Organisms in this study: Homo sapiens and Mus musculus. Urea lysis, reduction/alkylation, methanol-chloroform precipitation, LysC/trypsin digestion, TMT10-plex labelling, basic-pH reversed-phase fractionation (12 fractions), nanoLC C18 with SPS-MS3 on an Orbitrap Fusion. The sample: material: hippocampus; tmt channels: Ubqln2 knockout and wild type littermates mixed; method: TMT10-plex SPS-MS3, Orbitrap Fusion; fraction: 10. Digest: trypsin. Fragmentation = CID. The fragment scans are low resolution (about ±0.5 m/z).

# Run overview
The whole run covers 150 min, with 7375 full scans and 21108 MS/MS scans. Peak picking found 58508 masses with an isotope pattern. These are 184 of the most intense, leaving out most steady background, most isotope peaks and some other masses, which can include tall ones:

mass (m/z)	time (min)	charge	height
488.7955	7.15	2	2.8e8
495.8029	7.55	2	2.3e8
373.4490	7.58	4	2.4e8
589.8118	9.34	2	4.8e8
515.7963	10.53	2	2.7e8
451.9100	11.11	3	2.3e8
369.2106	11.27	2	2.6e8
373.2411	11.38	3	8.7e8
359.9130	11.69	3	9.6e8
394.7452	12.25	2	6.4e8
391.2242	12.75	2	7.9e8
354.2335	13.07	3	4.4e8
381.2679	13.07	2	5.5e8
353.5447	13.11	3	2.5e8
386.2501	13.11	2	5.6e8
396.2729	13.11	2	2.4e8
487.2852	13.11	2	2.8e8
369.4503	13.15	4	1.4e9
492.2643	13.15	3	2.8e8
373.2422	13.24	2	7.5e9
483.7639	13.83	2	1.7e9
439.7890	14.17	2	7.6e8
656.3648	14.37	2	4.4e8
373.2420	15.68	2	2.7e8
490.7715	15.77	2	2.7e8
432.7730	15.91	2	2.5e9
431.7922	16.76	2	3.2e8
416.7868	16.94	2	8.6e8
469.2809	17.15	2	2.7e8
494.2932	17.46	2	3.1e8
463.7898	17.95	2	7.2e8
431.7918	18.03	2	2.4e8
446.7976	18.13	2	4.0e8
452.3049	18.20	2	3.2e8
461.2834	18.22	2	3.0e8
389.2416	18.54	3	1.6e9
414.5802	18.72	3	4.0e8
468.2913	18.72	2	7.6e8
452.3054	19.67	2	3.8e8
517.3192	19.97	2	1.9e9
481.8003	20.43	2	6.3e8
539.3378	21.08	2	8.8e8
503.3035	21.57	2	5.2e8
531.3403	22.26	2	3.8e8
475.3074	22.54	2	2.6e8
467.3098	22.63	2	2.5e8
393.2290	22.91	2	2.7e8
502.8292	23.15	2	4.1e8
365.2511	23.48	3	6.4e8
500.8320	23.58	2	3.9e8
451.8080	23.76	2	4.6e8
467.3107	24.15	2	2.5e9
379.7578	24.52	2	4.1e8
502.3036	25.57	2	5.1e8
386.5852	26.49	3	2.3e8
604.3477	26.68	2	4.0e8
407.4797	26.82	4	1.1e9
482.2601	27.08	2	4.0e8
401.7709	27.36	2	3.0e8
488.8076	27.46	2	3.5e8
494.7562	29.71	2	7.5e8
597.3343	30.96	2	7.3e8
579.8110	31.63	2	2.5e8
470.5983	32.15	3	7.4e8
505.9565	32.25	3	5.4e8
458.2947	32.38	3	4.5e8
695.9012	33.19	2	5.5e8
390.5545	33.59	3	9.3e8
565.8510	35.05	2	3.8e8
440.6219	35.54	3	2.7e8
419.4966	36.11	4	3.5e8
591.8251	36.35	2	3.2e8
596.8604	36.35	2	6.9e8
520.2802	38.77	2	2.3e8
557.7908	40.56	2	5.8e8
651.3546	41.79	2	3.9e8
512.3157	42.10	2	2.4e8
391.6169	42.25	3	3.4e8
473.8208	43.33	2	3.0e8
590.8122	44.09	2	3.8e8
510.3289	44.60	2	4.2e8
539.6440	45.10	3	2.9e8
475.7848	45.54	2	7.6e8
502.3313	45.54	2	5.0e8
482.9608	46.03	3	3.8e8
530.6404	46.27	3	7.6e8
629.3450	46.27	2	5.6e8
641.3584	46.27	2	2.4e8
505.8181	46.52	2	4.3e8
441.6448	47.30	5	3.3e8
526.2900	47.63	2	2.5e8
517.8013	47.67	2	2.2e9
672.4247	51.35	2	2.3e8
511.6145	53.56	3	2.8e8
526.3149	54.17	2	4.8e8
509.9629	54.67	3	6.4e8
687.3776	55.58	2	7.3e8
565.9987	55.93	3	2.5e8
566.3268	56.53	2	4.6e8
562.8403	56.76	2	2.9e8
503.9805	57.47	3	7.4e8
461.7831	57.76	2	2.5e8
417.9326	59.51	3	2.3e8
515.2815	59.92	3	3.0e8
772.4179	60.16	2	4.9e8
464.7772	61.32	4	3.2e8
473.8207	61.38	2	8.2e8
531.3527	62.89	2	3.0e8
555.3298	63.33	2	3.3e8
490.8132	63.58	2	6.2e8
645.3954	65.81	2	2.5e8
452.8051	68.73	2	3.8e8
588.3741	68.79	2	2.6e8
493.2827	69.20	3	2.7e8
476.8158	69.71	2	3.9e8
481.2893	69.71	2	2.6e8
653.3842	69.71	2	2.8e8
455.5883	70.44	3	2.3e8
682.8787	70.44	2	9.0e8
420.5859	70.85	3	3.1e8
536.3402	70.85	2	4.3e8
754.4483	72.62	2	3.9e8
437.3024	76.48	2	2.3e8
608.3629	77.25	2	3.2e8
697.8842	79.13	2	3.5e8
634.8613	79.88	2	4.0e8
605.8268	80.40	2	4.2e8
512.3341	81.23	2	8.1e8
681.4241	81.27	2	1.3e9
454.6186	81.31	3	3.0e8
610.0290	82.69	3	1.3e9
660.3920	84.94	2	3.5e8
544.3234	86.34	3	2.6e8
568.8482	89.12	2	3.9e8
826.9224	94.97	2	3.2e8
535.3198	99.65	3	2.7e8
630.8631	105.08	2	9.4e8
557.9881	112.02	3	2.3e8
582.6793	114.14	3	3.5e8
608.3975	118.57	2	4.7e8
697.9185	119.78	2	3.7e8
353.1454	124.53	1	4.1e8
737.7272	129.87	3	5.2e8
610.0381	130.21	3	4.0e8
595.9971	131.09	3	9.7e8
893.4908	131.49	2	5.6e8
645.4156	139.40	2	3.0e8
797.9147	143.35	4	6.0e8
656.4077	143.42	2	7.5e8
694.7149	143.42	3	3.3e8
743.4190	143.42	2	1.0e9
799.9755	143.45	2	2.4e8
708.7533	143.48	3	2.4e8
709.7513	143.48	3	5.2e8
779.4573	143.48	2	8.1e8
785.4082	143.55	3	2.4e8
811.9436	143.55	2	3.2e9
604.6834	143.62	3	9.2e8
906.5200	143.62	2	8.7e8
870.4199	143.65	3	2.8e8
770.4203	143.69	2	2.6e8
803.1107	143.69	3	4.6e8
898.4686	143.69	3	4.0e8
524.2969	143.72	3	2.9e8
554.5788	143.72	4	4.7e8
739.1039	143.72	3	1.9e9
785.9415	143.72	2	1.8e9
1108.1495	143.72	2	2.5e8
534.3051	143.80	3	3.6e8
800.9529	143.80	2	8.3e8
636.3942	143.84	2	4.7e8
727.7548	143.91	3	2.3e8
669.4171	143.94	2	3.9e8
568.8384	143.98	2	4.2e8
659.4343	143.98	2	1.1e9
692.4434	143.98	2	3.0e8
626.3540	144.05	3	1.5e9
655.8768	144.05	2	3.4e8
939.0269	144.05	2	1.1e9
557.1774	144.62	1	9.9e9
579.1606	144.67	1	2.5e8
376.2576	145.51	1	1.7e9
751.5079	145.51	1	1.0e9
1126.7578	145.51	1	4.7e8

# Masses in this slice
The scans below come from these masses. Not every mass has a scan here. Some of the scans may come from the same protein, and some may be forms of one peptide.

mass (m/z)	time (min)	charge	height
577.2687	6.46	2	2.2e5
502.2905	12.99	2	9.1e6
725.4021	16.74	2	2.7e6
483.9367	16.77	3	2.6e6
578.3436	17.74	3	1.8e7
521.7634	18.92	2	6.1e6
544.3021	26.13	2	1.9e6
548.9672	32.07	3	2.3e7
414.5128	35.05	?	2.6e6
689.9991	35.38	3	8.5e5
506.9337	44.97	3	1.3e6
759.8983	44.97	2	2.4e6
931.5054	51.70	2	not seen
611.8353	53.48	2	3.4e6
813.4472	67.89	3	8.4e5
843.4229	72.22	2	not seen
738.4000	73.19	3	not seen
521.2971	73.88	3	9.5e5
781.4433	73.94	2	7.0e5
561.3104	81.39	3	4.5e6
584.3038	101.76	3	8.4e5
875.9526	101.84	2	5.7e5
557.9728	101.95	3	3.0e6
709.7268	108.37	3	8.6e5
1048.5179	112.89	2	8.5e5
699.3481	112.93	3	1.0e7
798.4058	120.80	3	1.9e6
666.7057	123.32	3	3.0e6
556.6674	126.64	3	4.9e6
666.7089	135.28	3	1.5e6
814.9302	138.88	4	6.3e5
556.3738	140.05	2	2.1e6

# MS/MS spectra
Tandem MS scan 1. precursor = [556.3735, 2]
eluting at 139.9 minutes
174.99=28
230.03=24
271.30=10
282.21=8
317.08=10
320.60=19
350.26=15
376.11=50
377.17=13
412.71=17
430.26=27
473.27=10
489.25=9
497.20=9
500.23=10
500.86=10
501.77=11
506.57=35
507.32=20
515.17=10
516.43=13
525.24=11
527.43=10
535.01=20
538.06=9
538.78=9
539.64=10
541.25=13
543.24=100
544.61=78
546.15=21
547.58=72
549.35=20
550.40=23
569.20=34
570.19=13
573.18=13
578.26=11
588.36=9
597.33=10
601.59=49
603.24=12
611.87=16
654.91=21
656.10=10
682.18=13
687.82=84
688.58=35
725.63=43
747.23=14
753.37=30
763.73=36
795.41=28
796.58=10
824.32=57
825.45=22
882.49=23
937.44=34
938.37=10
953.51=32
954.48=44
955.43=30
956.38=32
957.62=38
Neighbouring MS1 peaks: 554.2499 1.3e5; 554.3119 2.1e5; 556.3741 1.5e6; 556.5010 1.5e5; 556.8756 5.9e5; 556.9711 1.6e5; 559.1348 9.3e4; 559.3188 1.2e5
Fragment ions:
174.99: y(1)
569.20: y(5)
795.41: y(7)
317.08: b(1)
430.26: b(2)
543.24: b(3)
753.37: b(5)
824.32: b(6)
937.44: b(7)
525.24: b(3)-H2O
515.17: a(3)
547.58: parent-H2O++
570.19: y(5) 13C
796.58: y(7) 13C
825.45: b(6) 13C
938.37: b(7) 13C
Sequence: (+229.16)-SLLPLALR 98%
Protein: Junctophilin-4 (Jph4, Q80WT0)

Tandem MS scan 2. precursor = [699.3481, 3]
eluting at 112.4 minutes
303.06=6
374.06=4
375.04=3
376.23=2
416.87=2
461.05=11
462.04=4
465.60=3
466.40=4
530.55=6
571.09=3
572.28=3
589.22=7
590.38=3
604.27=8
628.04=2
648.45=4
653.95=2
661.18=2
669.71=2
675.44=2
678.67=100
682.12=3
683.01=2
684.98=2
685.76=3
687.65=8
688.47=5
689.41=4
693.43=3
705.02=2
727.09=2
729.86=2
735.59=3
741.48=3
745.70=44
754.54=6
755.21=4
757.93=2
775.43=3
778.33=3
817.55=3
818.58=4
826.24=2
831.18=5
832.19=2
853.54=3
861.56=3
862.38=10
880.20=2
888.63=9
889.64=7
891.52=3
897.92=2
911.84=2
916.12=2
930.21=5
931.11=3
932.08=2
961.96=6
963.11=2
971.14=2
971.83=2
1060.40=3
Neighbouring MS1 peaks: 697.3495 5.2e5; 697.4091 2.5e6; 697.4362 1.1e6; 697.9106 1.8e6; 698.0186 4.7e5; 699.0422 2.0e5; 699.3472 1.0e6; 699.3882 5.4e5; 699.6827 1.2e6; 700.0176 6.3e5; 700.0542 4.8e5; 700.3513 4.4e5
Fragment ions:
303.06: y(2)
461.05: y(4)
589.22: y(5)
831.18: b(6)
930.21: b(7)
862.38: b(14)++
745.70: b(12)-H2O++
888.63: b(15)-H2O++
462.04: y(4) 13C
590.38: y(5) 13C
832.19: b(6) 13C
931.11: b(7) 13C
Sequence: (+229.16)-N(+0.98)GVQAMVEFDSVQSAQR 85%
Protein: Heterogeneous nuclear ribonucleoprotein L (Hnrnpl, Q8R081)

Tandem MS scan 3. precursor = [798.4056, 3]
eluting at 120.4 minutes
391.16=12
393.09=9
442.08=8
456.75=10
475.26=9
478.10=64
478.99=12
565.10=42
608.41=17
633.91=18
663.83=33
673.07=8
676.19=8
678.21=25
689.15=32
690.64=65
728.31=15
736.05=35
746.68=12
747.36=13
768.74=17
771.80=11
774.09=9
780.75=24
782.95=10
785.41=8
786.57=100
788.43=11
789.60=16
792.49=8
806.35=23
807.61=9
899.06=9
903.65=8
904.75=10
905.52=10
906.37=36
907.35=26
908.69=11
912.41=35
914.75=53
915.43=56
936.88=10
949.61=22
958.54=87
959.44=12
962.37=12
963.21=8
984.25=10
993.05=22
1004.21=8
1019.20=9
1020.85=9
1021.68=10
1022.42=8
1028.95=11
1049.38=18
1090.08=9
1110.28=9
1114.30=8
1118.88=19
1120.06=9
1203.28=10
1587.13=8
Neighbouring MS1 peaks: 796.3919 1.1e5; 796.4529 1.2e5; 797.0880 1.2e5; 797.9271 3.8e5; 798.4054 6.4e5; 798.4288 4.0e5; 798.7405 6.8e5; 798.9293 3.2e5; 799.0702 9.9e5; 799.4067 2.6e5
Fragment ions:
391.16: y(3)
478.10: y(4)
565.10: y(5)
678.21: y(6)
806.35: y(7)
962.37: y(9)
1049.38: y(10)
728.31: b(5)
912.41: b(7)
1114.30: b(9)
608.41: b(10)++
673.07: b(11)++
915.43: b(16)++
958.54: b(17)++
1110.28: b(20)++
663.83: b(11)-H2O++
736.05: b(13)-H2O++
785.41: b(14)-H2O++
949.61: b(17)-H2O++
993.05: b(18)-H2O++
792.49: parent-H2O+++
478.99: y(4) 13C
963.21: y(9) 13C
Sequence: (+229.16)-DLAQAALSDTESGVQLSSSER 99%
Protein: Rootletin (Crocc, Q8CJ40)

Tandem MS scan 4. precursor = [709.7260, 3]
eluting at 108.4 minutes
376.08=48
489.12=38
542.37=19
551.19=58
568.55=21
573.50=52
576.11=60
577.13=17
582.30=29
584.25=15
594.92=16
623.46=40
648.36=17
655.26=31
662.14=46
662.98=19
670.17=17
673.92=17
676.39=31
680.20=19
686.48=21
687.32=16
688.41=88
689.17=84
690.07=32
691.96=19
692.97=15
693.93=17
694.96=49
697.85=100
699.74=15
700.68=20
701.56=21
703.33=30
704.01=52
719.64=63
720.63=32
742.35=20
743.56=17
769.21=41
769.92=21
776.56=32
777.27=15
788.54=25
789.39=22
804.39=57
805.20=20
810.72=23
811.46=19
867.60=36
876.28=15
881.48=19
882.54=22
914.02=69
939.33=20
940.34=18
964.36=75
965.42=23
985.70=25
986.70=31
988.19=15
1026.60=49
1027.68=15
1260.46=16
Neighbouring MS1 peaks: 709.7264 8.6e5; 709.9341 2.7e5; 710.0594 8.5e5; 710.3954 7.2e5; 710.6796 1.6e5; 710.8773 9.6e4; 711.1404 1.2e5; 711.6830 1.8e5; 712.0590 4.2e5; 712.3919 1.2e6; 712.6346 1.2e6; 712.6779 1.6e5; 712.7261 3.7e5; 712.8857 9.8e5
Fragment ions:
376.08: y(1)
489.12: y(2)
576.11: y(3)
804.39: y(5)
964.36: y(6)
551.19: y(7)++
594.92: y(8)++
623.46: y(9)++
680.20: y(10)++
914.02: y(15)++
584.25: b(4)
655.26: b(5)
769.21: b(6)
882.54: b(7)
939.33: b(8)
1026.60: b(9)
582.30: b(10)++
662.14: b(11)++
719.64: b(12)++
776.56: b(13)++
876.28: b(15)++
810.72: b(14)-H2O++
577.13: y(3) 13C
805.20: y(5) 13C
965.42: y(6) 13C
1027.68: b(9) 13C
Sequence: (+229.16)-APSVANIGSHC(+57.02)DLSLK(+229.16) 99%
Protein: Filamin-A (Flna, Q8BTM8)

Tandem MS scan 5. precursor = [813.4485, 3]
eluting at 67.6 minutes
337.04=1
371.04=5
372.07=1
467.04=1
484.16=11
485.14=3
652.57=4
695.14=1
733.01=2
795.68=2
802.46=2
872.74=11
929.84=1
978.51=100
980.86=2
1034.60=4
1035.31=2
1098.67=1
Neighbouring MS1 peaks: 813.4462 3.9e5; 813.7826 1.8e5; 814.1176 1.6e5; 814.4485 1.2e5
Fragment ions:
872.74: y(12)++
978.51: y(14)++
652.57: y(14)+++
1034.60: y(15)++
371.04: b(3)
484.16: b(4)
795.68: b(15)-H2O++
372.07: b(3) 13C
485.14: b(4) 13C
Sequence: NQQIPNPPTSTSEDVK(+229.16)PK(+229.16) 90%
Protein: LIM and calponin homology domains-containing protein 1 (Limch1, Q3UH68)

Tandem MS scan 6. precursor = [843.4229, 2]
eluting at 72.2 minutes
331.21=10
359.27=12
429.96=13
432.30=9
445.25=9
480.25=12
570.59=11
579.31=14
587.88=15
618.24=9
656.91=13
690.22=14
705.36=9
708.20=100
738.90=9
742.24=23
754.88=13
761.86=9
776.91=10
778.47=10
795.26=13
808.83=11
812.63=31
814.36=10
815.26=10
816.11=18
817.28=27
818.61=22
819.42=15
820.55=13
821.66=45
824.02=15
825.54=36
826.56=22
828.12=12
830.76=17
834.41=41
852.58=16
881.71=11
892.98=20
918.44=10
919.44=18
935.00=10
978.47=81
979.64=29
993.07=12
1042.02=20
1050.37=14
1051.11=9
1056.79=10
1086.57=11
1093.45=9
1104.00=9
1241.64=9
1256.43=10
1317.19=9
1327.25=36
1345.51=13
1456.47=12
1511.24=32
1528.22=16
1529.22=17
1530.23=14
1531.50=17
Fragment ions:
618.24: y(6)
978.47: y(9)
1093.45: y(10)
1327.25: y(12)
708.20: b(4)
795.26: b(5)
1511.24: b(12)
690.22: b(4)-H2O
1050.37: b(7)-H2O
331.21: a(1)
429.96: b(2) or y(4)
1256.43: y(11) or b(9)
834.41: parent-H2O++
979.64: y(9) 13C
Sequence: (+229.16)-EAYDSLC(+57.02)TSGVVR 99%
Protein: GATOR1 complex protein NPRL3 (Nprl3, Q8VIJ8)

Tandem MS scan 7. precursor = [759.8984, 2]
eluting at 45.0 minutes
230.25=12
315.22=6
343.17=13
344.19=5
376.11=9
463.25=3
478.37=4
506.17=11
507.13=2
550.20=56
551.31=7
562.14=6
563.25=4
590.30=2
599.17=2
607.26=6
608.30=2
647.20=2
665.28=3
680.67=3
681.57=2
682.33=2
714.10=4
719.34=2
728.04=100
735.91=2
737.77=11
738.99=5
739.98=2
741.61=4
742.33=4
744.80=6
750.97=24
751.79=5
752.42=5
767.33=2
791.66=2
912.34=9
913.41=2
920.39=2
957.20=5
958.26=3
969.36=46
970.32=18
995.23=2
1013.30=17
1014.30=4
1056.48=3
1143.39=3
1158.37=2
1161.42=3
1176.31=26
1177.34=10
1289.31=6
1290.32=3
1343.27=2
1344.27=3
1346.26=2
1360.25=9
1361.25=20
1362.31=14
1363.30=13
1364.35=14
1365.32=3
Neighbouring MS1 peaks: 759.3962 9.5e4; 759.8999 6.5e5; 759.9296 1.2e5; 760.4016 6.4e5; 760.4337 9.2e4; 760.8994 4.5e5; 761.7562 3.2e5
Fragment ions:
376.11: y(1)
463.25: y(2)
550.20: y(3)
665.28: y(4)
912.34: y(6)
1013.30: y(7)
1176.31: y(8)
343.17: b(1)
506.17: b(2)
607.26: b(3)
767.33: b(4)
969.36: b(6)
1056.48: b(7)
1143.39: b(8)
647.20: y(4)-H2O
1158.37: y(8)-H2O
315.22: a(1)
750.97: parent-H2O++
507.13: b(2) 13C
551.31: y(3) 13C
608.30: b(3) 13C
913.41: y(6) 13C
970.32: b(6) 13C
1014.30: y(7) 13C
1177.34: y(8) 13C
Sequence: (+229.16)-LYTC(+57.02)SDSSK(+229.16) 99%
Protein: Voltage-dependent L-type calcium channel subunit alpha-1C (Cacna1c, Q01815)

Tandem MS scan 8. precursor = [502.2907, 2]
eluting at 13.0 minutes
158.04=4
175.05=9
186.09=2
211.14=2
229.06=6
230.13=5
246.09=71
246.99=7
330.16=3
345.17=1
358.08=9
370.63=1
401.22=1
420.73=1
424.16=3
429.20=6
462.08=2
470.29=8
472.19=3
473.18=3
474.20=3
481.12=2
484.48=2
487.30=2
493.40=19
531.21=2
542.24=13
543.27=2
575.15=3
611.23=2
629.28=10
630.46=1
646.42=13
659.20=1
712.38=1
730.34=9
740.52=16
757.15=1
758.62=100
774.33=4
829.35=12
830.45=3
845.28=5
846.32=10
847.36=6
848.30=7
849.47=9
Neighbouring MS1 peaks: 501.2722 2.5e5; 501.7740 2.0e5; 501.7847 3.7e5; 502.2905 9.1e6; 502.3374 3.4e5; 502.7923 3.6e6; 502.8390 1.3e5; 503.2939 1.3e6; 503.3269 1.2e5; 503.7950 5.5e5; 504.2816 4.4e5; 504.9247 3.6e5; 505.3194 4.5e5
Fragment ions:
175.05: y(1)
246.09: y(2)
462.08: y(4)
575.15: y(5)
646.42: y(6)
429.20: b(2)
542.24: b(3)
629.28: b(4)
829.35: b(6)
158.04: y(1)-NH3
229.06: y(2)-NH3
611.23: b(4)-H2O
330.16: a(1)
401.22: a(2)
730.34: a(5)
358.08: b(1) or y(3)-NH3
493.40: parent-H2O++
543.27: b(3) 13C
630.46: b(4) 13C
830.45: b(6) 13C
Sequence: (+229.16)-QALSEAR 99%
Protein: Rootletin (Crocc, Q8CJ40) (or a close relative)

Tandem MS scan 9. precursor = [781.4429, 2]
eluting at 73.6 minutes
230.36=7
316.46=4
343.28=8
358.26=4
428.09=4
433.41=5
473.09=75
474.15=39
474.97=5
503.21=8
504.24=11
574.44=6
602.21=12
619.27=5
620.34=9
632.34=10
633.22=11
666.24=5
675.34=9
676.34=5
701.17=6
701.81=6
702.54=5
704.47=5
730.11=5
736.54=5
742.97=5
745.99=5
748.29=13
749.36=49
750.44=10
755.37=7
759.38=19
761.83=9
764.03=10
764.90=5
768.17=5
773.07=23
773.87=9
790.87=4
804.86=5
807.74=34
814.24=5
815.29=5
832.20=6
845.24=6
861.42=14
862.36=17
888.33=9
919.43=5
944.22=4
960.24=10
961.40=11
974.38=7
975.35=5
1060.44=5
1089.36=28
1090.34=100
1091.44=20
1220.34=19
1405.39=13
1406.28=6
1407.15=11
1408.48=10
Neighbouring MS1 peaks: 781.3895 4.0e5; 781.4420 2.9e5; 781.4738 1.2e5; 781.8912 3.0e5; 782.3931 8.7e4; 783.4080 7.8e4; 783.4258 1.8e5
Fragment ions:
433.41: y(2)
504.24: y(3)
675.34: y(5)
861.42: y(7)
960.24: y(8)
343.28: b(1)
503.21: b(2)
602.21: b(3)
701.17: b(4)
358.26: y(1)-H2O
574.44: a(3)
676.34: y(5) 13C
Sequence: (+229.16)-IC(+57.02)VVGENGAGK(+229.16) 90%
Protein: ATP-binding cassette sub-family F member 3 (Abcf3, Q8K268)

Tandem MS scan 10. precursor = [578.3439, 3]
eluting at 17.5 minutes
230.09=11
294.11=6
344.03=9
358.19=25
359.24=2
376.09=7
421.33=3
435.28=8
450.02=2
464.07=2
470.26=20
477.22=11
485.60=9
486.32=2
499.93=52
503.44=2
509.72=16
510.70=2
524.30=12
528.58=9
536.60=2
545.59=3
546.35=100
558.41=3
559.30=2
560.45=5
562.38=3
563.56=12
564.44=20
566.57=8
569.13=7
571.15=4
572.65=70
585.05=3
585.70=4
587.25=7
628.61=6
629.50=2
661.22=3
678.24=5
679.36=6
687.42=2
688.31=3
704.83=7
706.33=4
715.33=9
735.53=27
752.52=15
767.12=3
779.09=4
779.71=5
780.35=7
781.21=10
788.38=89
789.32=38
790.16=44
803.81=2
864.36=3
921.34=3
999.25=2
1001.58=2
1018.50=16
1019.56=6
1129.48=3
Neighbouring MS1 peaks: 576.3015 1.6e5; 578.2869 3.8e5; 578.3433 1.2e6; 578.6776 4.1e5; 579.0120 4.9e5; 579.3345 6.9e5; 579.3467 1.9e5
Fragment ions:
477.22: y(2)
564.44: y(3)
678.24: y(4)
735.53: y(5)
864.36: y(6)
921.34: y(7)
1018.50: y(8)
509.72: y(8)++
715.33: b(2)
435.28: b(4)++
499.93: b(5)++
528.58: b(6)++
679.36: b(9)++
546.35: y(3)-H2O
687.42: a(2)
358.19: y(1)-H2O or b(2)++
572.65: parent-H2O+++
1019.56: y(8) 13C
Sequence: (+229.16)-K(+229.16)QPGEGNSTK(+229.16) 99%
Protein: A-kinase anchor protein 7 isoform alpha (Akap7, O55074)

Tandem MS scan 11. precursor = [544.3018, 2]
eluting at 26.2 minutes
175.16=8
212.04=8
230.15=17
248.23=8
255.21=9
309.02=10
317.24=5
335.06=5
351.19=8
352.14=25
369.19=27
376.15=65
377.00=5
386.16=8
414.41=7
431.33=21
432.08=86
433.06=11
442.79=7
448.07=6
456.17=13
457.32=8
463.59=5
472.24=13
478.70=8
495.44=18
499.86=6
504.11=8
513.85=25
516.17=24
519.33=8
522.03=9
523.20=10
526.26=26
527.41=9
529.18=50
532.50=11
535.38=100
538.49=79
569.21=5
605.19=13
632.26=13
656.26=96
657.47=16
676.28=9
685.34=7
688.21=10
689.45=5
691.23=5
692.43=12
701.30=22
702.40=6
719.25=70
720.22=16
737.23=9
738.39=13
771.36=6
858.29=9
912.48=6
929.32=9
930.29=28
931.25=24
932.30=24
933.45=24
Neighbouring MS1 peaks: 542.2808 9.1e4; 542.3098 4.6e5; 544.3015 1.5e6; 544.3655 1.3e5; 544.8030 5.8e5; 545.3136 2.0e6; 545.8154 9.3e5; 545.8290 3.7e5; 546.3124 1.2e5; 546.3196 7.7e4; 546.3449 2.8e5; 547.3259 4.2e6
Fragment ions:
175.16: y(1)
369.19: y(3)
456.17: y(4)
569.21: y(5)
656.26: y(6)
771.36: y(7)
386.16: y(7)++
317.24: b(1)
432.08: b(2)
632.26: b(4)
719.25: b(5)
351.19: y(3)-H2O
352.14: y(3)-NH3
701.30: b(5)-H2O
691.23: a(5)
535.38: parent-H2O++
433.06: b(2) 13C
702.40: b(5)-H2O 13C
720.22: b(5) 13C
Sequence: (+229.16)-SDSLSPPR 99%
Protein: LIM and calponin homology domains-containing protein 1 (Limch1, Q3UH68)

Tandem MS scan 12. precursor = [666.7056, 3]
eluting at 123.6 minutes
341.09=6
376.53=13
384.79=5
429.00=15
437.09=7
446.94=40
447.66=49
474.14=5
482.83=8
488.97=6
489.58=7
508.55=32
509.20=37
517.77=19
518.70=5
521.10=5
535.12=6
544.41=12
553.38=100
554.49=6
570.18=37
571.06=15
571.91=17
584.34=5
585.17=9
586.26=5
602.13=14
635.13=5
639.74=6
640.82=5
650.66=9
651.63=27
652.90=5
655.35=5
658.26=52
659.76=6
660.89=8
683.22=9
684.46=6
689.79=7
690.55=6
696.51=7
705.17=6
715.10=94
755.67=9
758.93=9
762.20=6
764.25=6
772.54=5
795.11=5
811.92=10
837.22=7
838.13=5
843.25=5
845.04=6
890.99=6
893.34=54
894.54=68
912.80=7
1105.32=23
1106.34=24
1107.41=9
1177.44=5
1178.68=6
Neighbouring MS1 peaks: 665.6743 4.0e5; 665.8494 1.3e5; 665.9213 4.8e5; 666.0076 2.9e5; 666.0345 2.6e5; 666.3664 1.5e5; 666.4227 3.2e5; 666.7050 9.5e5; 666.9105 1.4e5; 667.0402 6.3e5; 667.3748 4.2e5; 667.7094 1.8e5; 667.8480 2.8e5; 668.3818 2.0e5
Fragment ions:
570.18: y(5)
683.22: y(6)
893.34: y(8)
447.66: y(8)++
482.83: y(9)++
585.17: b(3)
517.77: b(8)++
1105.32: b(9)
553.38: b(9)++
602.13: b(10)++
658.26: b(11)++
715.10: b(12)++
811.92: y(16)-H2O++
508.55: b(8)-H2O++
544.41: b(9)-H2O++
571.06: y(5) 13C
Sequence: (+229.16)-QQVSSMSGAPLLPQGLR 90%
Protein: Microtubule-associated protein tau (Mapt, P10637)

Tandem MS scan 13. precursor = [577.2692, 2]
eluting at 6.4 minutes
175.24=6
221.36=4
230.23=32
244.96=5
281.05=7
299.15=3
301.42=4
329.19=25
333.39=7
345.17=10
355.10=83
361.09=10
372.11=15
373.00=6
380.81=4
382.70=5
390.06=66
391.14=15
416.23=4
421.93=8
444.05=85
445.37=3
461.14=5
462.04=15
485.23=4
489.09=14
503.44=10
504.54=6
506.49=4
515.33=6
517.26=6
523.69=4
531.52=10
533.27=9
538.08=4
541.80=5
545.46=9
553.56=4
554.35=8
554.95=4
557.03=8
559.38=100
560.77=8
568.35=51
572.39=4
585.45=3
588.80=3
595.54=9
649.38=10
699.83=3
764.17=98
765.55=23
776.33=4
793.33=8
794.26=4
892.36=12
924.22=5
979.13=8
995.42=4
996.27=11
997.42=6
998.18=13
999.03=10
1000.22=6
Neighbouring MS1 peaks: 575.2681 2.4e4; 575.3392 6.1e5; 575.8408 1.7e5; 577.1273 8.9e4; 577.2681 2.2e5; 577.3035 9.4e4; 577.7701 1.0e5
Fragment ions:
390.06: y(3)
793.33: y(6)
361.09: b(1)
489.09: b(2)
649.38: b(3)
764.17: b(4)
892.36: b(5)
979.13: b(6)
244.96: y(2)-NH3
372.11: y(3)-H2O
461.14: a(2)
568.35: parent-H2O++
391.14: y(3) 13C
794.26: y(6) 13C
Sequence: (+229.16)-MQC(+57.02)DQSR 98%
Protein: Testican-2 (Spock2, Q9ER58)

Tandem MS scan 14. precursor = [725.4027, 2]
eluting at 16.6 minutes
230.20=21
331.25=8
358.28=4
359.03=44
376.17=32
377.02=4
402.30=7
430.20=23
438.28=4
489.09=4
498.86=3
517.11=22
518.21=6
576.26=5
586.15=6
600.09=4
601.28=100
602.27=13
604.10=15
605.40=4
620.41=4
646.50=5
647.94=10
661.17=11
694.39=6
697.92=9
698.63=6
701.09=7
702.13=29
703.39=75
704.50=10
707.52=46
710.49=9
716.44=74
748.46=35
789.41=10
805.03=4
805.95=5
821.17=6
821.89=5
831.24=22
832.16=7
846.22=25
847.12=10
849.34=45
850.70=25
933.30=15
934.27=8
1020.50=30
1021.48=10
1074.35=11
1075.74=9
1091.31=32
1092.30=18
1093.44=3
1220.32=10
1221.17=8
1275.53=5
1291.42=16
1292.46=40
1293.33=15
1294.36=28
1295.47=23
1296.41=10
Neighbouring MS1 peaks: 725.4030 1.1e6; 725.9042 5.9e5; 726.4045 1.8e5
Fragment ions:
376.17: y(1)
601.28: y(3)
702.13: y(4)
789.41: y(5)
846.22: y(6)
933.30: y(7)
1020.50: y(8)
1091.31: y(9)
359.03: b(1)
430.20: b(2)
517.11: b(3)
604.10: b(4)
661.17: b(5)
748.46: b(6)
849.34: b(7)
1074.35: b(9)
586.15: b(4)-H2O
831.24: b(7)-H2O
331.25: a(1)
489.09: a(3)
576.26: a(4)
821.17: a(7)
716.44: parent-H2O++
377.02: y(1) 13C
518.21: b(3) 13C
602.27: y(3) 13C
832.16: b(7)-H2O 13C
847.12: y(6) 13C
934.27: y(7) 13C
1021.48: y(8) 13C
1092.30: y(9) 13C
Sequence: (+229.16)-EASSGSTPQK(+229.16) 99%
Protein: Treacle protein (Tcof1, O08784)

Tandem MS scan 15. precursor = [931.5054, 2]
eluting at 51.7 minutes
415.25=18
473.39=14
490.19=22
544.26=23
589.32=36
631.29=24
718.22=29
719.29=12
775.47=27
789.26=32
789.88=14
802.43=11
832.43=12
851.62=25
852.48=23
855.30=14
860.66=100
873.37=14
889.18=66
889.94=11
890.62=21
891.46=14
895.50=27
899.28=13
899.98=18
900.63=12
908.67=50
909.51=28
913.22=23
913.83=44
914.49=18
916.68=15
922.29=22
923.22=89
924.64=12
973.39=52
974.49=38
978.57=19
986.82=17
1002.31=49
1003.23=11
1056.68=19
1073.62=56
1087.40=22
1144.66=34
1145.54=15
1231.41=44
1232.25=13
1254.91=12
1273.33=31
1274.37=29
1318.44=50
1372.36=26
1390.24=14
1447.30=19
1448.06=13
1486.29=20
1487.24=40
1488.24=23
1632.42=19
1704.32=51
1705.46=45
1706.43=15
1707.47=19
Fragment ions:
490.19: y(2)
589.32: y(3)
775.47: y(5)
889.18: y(6)
1002.31: y(7)
1073.62: y(8)
1144.66: y(9)
1231.41: y(10)
1318.44: y(11)
415.25: b(2)
544.26: b(3)
631.29: b(4)
789.26: b(6)
973.39: b(8)
1087.40: b(9)
1273.33: b(11)
1372.36: b(12)
718.22: b(5) or y(4)
922.29: parent-H2O++
923.22: parent-NH3++
974.49: b(8) 13C
1003.23: y(7) 13C
1145.54: y(9) 13C
1232.25: y(10) 13C
1274.37: b(11) 13C
Sequence: (+229.16)-GQESSAALNGEVNK(+229.16) 99%
Protein: RIKEN cDNA D430041D05 gene (D430041D05Rik, A0A2R8VKG2)

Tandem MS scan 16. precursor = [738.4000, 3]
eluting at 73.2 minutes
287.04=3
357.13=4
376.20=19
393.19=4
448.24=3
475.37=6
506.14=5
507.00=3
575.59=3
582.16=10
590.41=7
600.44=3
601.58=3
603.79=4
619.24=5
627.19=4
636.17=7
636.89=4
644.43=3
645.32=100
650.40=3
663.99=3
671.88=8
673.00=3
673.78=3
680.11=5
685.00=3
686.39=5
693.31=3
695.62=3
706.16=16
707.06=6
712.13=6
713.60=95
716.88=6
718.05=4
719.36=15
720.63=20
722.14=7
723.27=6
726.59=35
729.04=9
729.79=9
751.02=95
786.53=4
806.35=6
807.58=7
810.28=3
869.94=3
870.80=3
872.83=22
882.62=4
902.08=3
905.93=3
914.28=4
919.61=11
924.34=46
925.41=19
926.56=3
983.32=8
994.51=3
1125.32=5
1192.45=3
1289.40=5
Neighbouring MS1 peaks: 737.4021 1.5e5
Fragment ions:
376.20: y(1)
475.37: y(2)
590.41: y(3)
719.36: y(4)
806.35: y(5)
994.51: y(7)
1192.45: y(9)
645.32: y(10)++
751.02: y(12)++
807.58: y(13)++
600.44: b(3)
713.60: b(4)
810.28: b(5)
924.34: b(6)
869.94: b(14)++
919.61: b(15)++
582.16: b(3)-H2O
925.41: b(6) 13C
Sequence: (+229.16)-NQQIPNPPTSTSEDVK(+229.16) 99%
Protein: LIM and calponin homology domains-containing protein 1 (Limch1, Q3UH68)

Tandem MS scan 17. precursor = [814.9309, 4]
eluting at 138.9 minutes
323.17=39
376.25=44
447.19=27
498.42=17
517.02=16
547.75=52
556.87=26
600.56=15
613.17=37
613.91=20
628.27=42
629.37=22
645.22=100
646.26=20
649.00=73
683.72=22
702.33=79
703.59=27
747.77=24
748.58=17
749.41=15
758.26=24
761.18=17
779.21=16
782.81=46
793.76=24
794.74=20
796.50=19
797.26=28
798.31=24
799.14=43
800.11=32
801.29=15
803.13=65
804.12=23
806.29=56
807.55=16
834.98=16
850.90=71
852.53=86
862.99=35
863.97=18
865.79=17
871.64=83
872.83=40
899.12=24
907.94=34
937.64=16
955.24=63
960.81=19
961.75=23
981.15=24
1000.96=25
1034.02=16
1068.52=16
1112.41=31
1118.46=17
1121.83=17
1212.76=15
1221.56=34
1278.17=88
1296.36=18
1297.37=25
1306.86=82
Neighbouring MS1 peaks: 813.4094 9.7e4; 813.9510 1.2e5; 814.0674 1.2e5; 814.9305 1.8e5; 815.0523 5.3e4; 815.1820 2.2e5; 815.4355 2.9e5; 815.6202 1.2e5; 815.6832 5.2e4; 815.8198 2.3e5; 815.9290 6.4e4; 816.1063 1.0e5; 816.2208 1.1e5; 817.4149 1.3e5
Fragment ions:
376.25: y(1)
447.19: y(2)
645.22: y(4)
323.17: y(4)++
702.33: y(5)
937.64: y(16)++
981.15: y(17)++
517.02: b(3)
1112.41: b(9)
807.55: b(14)++
871.64: b(15)++
1000.96: b(17)++
1121.83: b(20)++
1221.56: b(22)++
1278.17: b(23)++
1306.86: b(24)++
1068.52: y(9)-NH3
862.99: b(15)-H2O++
1212.76: b(22)-H2O++
646.26: y(4) 13C
Sequence: (+229.16)-SAEPLANTVLASETEEEGNAQALGPTAK(+229.16) 90%
Protein: Treacle protein (Tcof1, O08784)

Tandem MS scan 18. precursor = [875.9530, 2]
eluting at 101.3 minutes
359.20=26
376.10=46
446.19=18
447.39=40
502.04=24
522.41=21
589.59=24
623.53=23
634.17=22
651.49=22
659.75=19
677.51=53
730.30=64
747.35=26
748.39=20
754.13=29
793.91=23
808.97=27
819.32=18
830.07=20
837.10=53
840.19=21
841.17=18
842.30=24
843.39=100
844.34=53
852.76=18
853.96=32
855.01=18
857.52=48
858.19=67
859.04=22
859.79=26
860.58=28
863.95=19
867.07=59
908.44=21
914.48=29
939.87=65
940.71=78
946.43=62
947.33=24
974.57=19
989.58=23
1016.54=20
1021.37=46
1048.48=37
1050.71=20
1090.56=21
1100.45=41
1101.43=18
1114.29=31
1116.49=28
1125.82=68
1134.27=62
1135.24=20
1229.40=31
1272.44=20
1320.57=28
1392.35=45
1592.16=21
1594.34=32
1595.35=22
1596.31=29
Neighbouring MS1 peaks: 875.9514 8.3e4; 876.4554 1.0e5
Fragment ions:
730.30: y(5)
843.39: y(6)
914.48: y(7)
1100.45: y(9)
1229.40: y(10)
1392.35: y(11)
359.20: b(1)
837.10: b(5)
908.44: b(6)
1021.37: b(7)
1134.27: b(8)
1320.57: b(9)
819.32: b(5)-H2O
1116.49: b(8)-H2O
522.41: y(8)++ or b(2)
867.07: parent-H2O++
844.34: y(6) 13C
1101.43: y(9) 13C
1135.24: b(8) 13C
Sequence: (+229.16)-EYEGEAILWQQR 99%
Protein: Protein phosphatase 1 regulatory inhibitor subunit 16B (Ppp1r16b, Q8VHQ3)

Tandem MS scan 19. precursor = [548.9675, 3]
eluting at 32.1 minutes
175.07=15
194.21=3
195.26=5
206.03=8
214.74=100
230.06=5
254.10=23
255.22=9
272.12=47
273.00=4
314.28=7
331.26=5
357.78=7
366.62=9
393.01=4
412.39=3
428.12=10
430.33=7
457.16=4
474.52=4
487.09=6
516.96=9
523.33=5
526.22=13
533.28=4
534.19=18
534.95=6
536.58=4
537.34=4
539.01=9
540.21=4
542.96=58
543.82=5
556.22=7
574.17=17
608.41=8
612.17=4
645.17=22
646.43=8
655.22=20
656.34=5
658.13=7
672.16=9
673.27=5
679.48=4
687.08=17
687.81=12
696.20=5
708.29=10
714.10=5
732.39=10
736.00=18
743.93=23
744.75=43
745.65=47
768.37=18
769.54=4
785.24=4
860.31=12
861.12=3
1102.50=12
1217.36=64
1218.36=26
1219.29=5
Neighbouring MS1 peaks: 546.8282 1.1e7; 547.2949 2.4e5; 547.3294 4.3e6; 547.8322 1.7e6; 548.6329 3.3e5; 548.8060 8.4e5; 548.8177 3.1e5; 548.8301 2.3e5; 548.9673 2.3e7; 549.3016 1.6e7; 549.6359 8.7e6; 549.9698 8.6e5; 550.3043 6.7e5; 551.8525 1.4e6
Fragment ions:
175.07: y(1)
272.12: y(2)
428.12: y(3)
214.74: y(3)++
672.16: y(5)
785.24: y(6)
393.01: y(6)++
457.16: y(7)++
608.41: y(11)++
331.26: b(1)
430.33: b(2)
574.17: b(4)
645.17: b(5)
732.39: b(6)
366.62: b(6)++
860.31: b(7)
1102.50: b(9)
1217.36: b(10)
687.08: b(11)++
736.00: b(12)++
254.10: y(2)-H2O
526.22: y(4)-NH3
655.22: y(5)-NH3
556.22: b(4)-H2O
656.34: y(5)-NH3 13C
673.27: y(5) 13C
861.12: b(7) 13C
1218.36: b(10) 13C
Sequence: (+229.16)-TVGSASQLEDRPR 99%
Protein: Fibrinogen C domain-containing protein 1 (Fibcd1, A2AV25)

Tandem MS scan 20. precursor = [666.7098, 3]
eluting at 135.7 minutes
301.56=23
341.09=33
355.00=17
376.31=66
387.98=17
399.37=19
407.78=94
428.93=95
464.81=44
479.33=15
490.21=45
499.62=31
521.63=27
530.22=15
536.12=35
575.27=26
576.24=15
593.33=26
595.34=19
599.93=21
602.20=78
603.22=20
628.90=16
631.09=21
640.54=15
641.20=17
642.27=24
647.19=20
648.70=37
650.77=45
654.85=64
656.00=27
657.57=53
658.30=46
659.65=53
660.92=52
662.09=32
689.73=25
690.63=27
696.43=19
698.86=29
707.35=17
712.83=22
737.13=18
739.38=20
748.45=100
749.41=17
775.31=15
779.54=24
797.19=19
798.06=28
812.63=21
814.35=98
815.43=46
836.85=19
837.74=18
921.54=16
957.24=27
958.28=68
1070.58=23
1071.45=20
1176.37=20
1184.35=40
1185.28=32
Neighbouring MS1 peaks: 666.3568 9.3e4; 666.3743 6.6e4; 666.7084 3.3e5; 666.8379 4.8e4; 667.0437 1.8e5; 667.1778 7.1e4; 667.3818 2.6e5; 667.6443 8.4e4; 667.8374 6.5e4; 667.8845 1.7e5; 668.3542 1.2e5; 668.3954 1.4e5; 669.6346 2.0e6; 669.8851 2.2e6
Fragment ions:
376.31: y(1)
602.20: y(3)
301.56: y(3)++
814.35: y(5)
407.78: y(5)++
464.81: y(6)++
521.63: y(7)++
657.57: y(9)++
957.24: b(6)
479.33: b(6)++
1070.58: b(7)
536.12: b(7)++
641.20: b(9)++
698.86: b(10)++
689.73: b(10)-H2O++
660.92: parent-H2O+++
603.22: y(3) 13C
815.43: y(5) 13C
Sequence: (+229.16)-QLVNIC(+57.02)INPDPEK(+229.16) 98%
Protein: Serine/threonine-protein kinase Nek7 (Nek7, Q9ES74)

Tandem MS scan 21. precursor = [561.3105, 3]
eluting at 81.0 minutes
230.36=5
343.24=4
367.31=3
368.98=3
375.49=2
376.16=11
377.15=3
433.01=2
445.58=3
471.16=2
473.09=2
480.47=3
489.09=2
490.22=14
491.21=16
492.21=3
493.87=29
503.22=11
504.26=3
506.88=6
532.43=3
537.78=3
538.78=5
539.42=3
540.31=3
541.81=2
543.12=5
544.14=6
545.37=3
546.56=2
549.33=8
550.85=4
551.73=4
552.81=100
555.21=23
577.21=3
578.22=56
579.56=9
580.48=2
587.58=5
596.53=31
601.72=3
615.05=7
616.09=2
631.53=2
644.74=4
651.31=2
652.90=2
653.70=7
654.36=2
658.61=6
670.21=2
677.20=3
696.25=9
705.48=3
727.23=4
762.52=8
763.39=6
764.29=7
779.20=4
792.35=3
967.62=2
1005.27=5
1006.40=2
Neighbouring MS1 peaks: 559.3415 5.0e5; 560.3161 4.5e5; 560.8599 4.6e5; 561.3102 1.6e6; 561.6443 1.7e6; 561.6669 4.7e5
Fragment ions:
376.16: y(1)
491.21: y(2)
578.22: y(3)
792.35: y(5)
670.21: y(10)++
343.24: b(1)
490.22: b(2)
577.21: b(3)
503.22: b(7)++
552.81: b(8)++
653.70: b(10)++
549.33: a(3)
596.53: b(9)++ or y(9)++
555.21: parent-H2O+++
377.15: y(1) 13C
492.21: y(2) 13C
Sequence: (+229.16)-LFSQGQDVSDK(+229.16) 99%
Protein: Afadin (Afdn, Q9QZQ1)

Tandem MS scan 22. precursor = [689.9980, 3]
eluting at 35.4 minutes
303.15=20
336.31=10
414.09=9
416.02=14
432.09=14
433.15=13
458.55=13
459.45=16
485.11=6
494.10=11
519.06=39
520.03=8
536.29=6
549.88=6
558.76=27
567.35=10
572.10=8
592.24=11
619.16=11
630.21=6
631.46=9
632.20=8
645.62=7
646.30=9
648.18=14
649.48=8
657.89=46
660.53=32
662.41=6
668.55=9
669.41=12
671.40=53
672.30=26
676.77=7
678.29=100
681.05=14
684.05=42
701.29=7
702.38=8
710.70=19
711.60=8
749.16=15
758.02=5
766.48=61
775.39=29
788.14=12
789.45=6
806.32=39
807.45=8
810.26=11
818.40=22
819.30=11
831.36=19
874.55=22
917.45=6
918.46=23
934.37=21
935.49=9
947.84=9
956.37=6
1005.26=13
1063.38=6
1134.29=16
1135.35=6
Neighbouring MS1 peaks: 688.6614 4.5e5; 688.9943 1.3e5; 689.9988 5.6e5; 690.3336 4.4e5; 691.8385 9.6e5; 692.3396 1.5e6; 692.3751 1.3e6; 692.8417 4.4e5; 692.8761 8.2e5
Fragment ions:
303.15: y(2)
432.09: y(3)
519.06: y(4)
648.18: y(5)
806.32: y(7)
934.37: y(8)
1063.38: y(9)
619.16: y(11)++
671.40: b(4)
831.36: b(5)
918.46: b(6)
660.53: b(10)++
710.70: b(11)++
775.39: b(12)++
947.84: b(15)++
414.09: y(3)-H2O
630.21: y(5)-H2O
558.76: b(8)-H2O++
766.48: b(12)-H2O++
874.55: b(14)-H2O++
749.16: y(6) or y(13)++
684.05: parent-H2O+++
520.03: y(4) 13C
672.30: b(4) 13C
807.45: y(7) 13C
935.49: y(8) 13C
Sequence: (+229.16)-TQLVC(+57.02)SSEQGTESEQR 99%
Protein: AP-4 complex accessory subunit Tepsin (Tepsin, Q3U3N6)

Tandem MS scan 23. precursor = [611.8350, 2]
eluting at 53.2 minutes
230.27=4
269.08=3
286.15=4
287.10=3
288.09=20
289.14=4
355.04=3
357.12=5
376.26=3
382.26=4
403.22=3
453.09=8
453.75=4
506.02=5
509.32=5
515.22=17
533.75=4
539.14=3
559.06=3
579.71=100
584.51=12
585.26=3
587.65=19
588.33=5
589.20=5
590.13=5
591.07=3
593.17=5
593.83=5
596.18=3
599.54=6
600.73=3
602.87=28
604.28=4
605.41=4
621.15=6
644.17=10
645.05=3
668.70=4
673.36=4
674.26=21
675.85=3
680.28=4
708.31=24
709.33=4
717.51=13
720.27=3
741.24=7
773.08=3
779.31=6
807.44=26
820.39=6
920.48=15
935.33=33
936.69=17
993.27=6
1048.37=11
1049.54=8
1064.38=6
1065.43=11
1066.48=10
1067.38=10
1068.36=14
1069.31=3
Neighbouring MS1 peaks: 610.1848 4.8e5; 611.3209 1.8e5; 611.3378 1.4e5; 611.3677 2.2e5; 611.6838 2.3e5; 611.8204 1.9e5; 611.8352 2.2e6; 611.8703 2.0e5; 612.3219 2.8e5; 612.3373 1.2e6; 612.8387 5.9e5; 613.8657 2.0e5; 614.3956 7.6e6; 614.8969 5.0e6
Fragment ions:
515.22: y(4)
644.17: y(5)
936.69: y(7)
579.71: b(3)
708.31: b(4)
807.44: b(5)
920.48: b(6)
1048.37: b(7)
286.15: y(2)-NH3
602.87: parent-H2O++
645.05: y(5) 13C
709.33: b(4) 13C
1049.54: b(7) 13C
Sequence: (+229.16)-GYEEVLQR 99%
Protein: Junction-mediating and -regulatory protein (Jmy, Q9QXM1)

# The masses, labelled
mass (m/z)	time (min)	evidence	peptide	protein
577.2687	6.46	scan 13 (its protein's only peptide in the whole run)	(+229.16)-MQC(+57.02)DQSR	Spock2 (rests on one peptide)
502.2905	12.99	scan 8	(+229.16)-QALSEAR	Crocc (or a close relative)
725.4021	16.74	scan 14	(+229.16)-EASSGSTPQK(+229.16)	Tcof1
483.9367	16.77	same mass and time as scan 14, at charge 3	(+229.16)-EASSGSTPQK(+229.16)	Tcof1
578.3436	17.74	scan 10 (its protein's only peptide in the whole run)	(+229.16)-K(+229.16)QPGEGNSTK(+229.16)	Akap7 (rests on one peptide)
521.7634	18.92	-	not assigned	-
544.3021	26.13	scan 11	(+229.16)-SDSLSPPR	Limch1
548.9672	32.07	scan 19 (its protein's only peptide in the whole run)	(+229.16)-TVGSASQLEDRPR	Fibcd1 (rests on one peptide)
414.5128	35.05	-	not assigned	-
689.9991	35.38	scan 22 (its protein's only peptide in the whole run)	(+229.16)-TQLVC(+57.02)SSEQGTESEQR	Tepsin (rests on one peptide)
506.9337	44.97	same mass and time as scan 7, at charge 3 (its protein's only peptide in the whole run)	(+229.16)-LYTC(+57.02)SDSSK(+229.16)	Cacna1c (rests on one peptide)
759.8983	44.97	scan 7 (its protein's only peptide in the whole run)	(+229.16)-LYTC(+57.02)SDSSK(+229.16)	Cacna1c (rests on one peptide)
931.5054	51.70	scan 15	(+229.16)-GQESSAALNGEVNK(+229.16)	RIKEN cDNA D430041D05 gene (A0A2R8VKG2)
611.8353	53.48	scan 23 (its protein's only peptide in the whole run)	(+229.16)-GYEEVLQR	Jmy (rests on one peptide)
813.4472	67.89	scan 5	NQQIPNPPTSTSEDVK(+229.16)PK(+229.16)	Limch1
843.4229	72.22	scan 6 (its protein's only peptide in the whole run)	(+229.16)-EAYDSLC(+57.02)TSGVVR	Nprl3 (rests on one peptide)
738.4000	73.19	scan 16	(+229.16)-NQQIPNPPTSTSEDVK(+229.16)	Limch1
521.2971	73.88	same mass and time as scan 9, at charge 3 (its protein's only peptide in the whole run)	(+229.16)-IC(+57.02)VVGENGAGK(+229.16)	Abcf3 (rests on one peptide)
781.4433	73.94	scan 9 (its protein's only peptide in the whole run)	(+229.16)-IC(+57.02)VVGENGAGK(+229.16)	Abcf3 (rests on one peptide)
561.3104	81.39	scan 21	(+229.16)-LFSQGQDVSDK(+229.16)	Afdn
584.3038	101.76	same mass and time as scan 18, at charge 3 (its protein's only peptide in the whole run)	(+229.16)-EYEGEAILWQQR	Ppp1r16b (rests on one peptide)
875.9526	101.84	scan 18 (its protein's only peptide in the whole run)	(+229.16)-EYEGEAILWQQR	Ppp1r16b (rests on one peptide)
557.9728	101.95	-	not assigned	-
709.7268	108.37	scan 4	(+229.16)-APSVANIGSHC(+57.02)DLSLK(+229.16)	Flna
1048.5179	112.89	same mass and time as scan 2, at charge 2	(+229.16)-N(+0.98)GVQAMVEFDSVQSAQR	Hnrnpl
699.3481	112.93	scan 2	(+229.16)-N(+0.98)GVQAMVEFDSVQSAQR	Hnrnpl
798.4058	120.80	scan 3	(+229.16)-DLAQAALSDTESGVQLSSSER	Crocc
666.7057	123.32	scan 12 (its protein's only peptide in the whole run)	(+229.16)-QQVSSMSGAPLLPQGLR	Mapt (rests on one peptide)
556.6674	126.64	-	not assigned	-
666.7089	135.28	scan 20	(+229.16)-QLVNIC(+57.02)INPDPEK(+229.16)	Nek7
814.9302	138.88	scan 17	(+229.16)-SAEPLANTVLASETEEEGNAQALGPTAK(+229.16)	Tcof1
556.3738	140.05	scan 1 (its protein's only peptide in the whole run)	(+229.16)-SLLPLALR	Jph4 (rests on one peptide)

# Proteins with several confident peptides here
- Scans 3 and 8: 2 peptides of Rootletin (Crocc, Q8CJ40). These scans cover residues 457-477 and 1768-1774 of its 2009 residues. 1 of the peptides could also come from a close relative.
- Scans 5, 11 and 16: 3 peptides of LIM and calponin homology domains-containing protein 1 (Limch1, Q3UH68). These scans cover residues 188-195 and 942-959 of its 1057 residues.
- Scans 14 and 17: 2 peptides of Treacle protein (Tcof1, O08784). These scans cover residues 158-185 and 1108-1117 of its 1320 residues.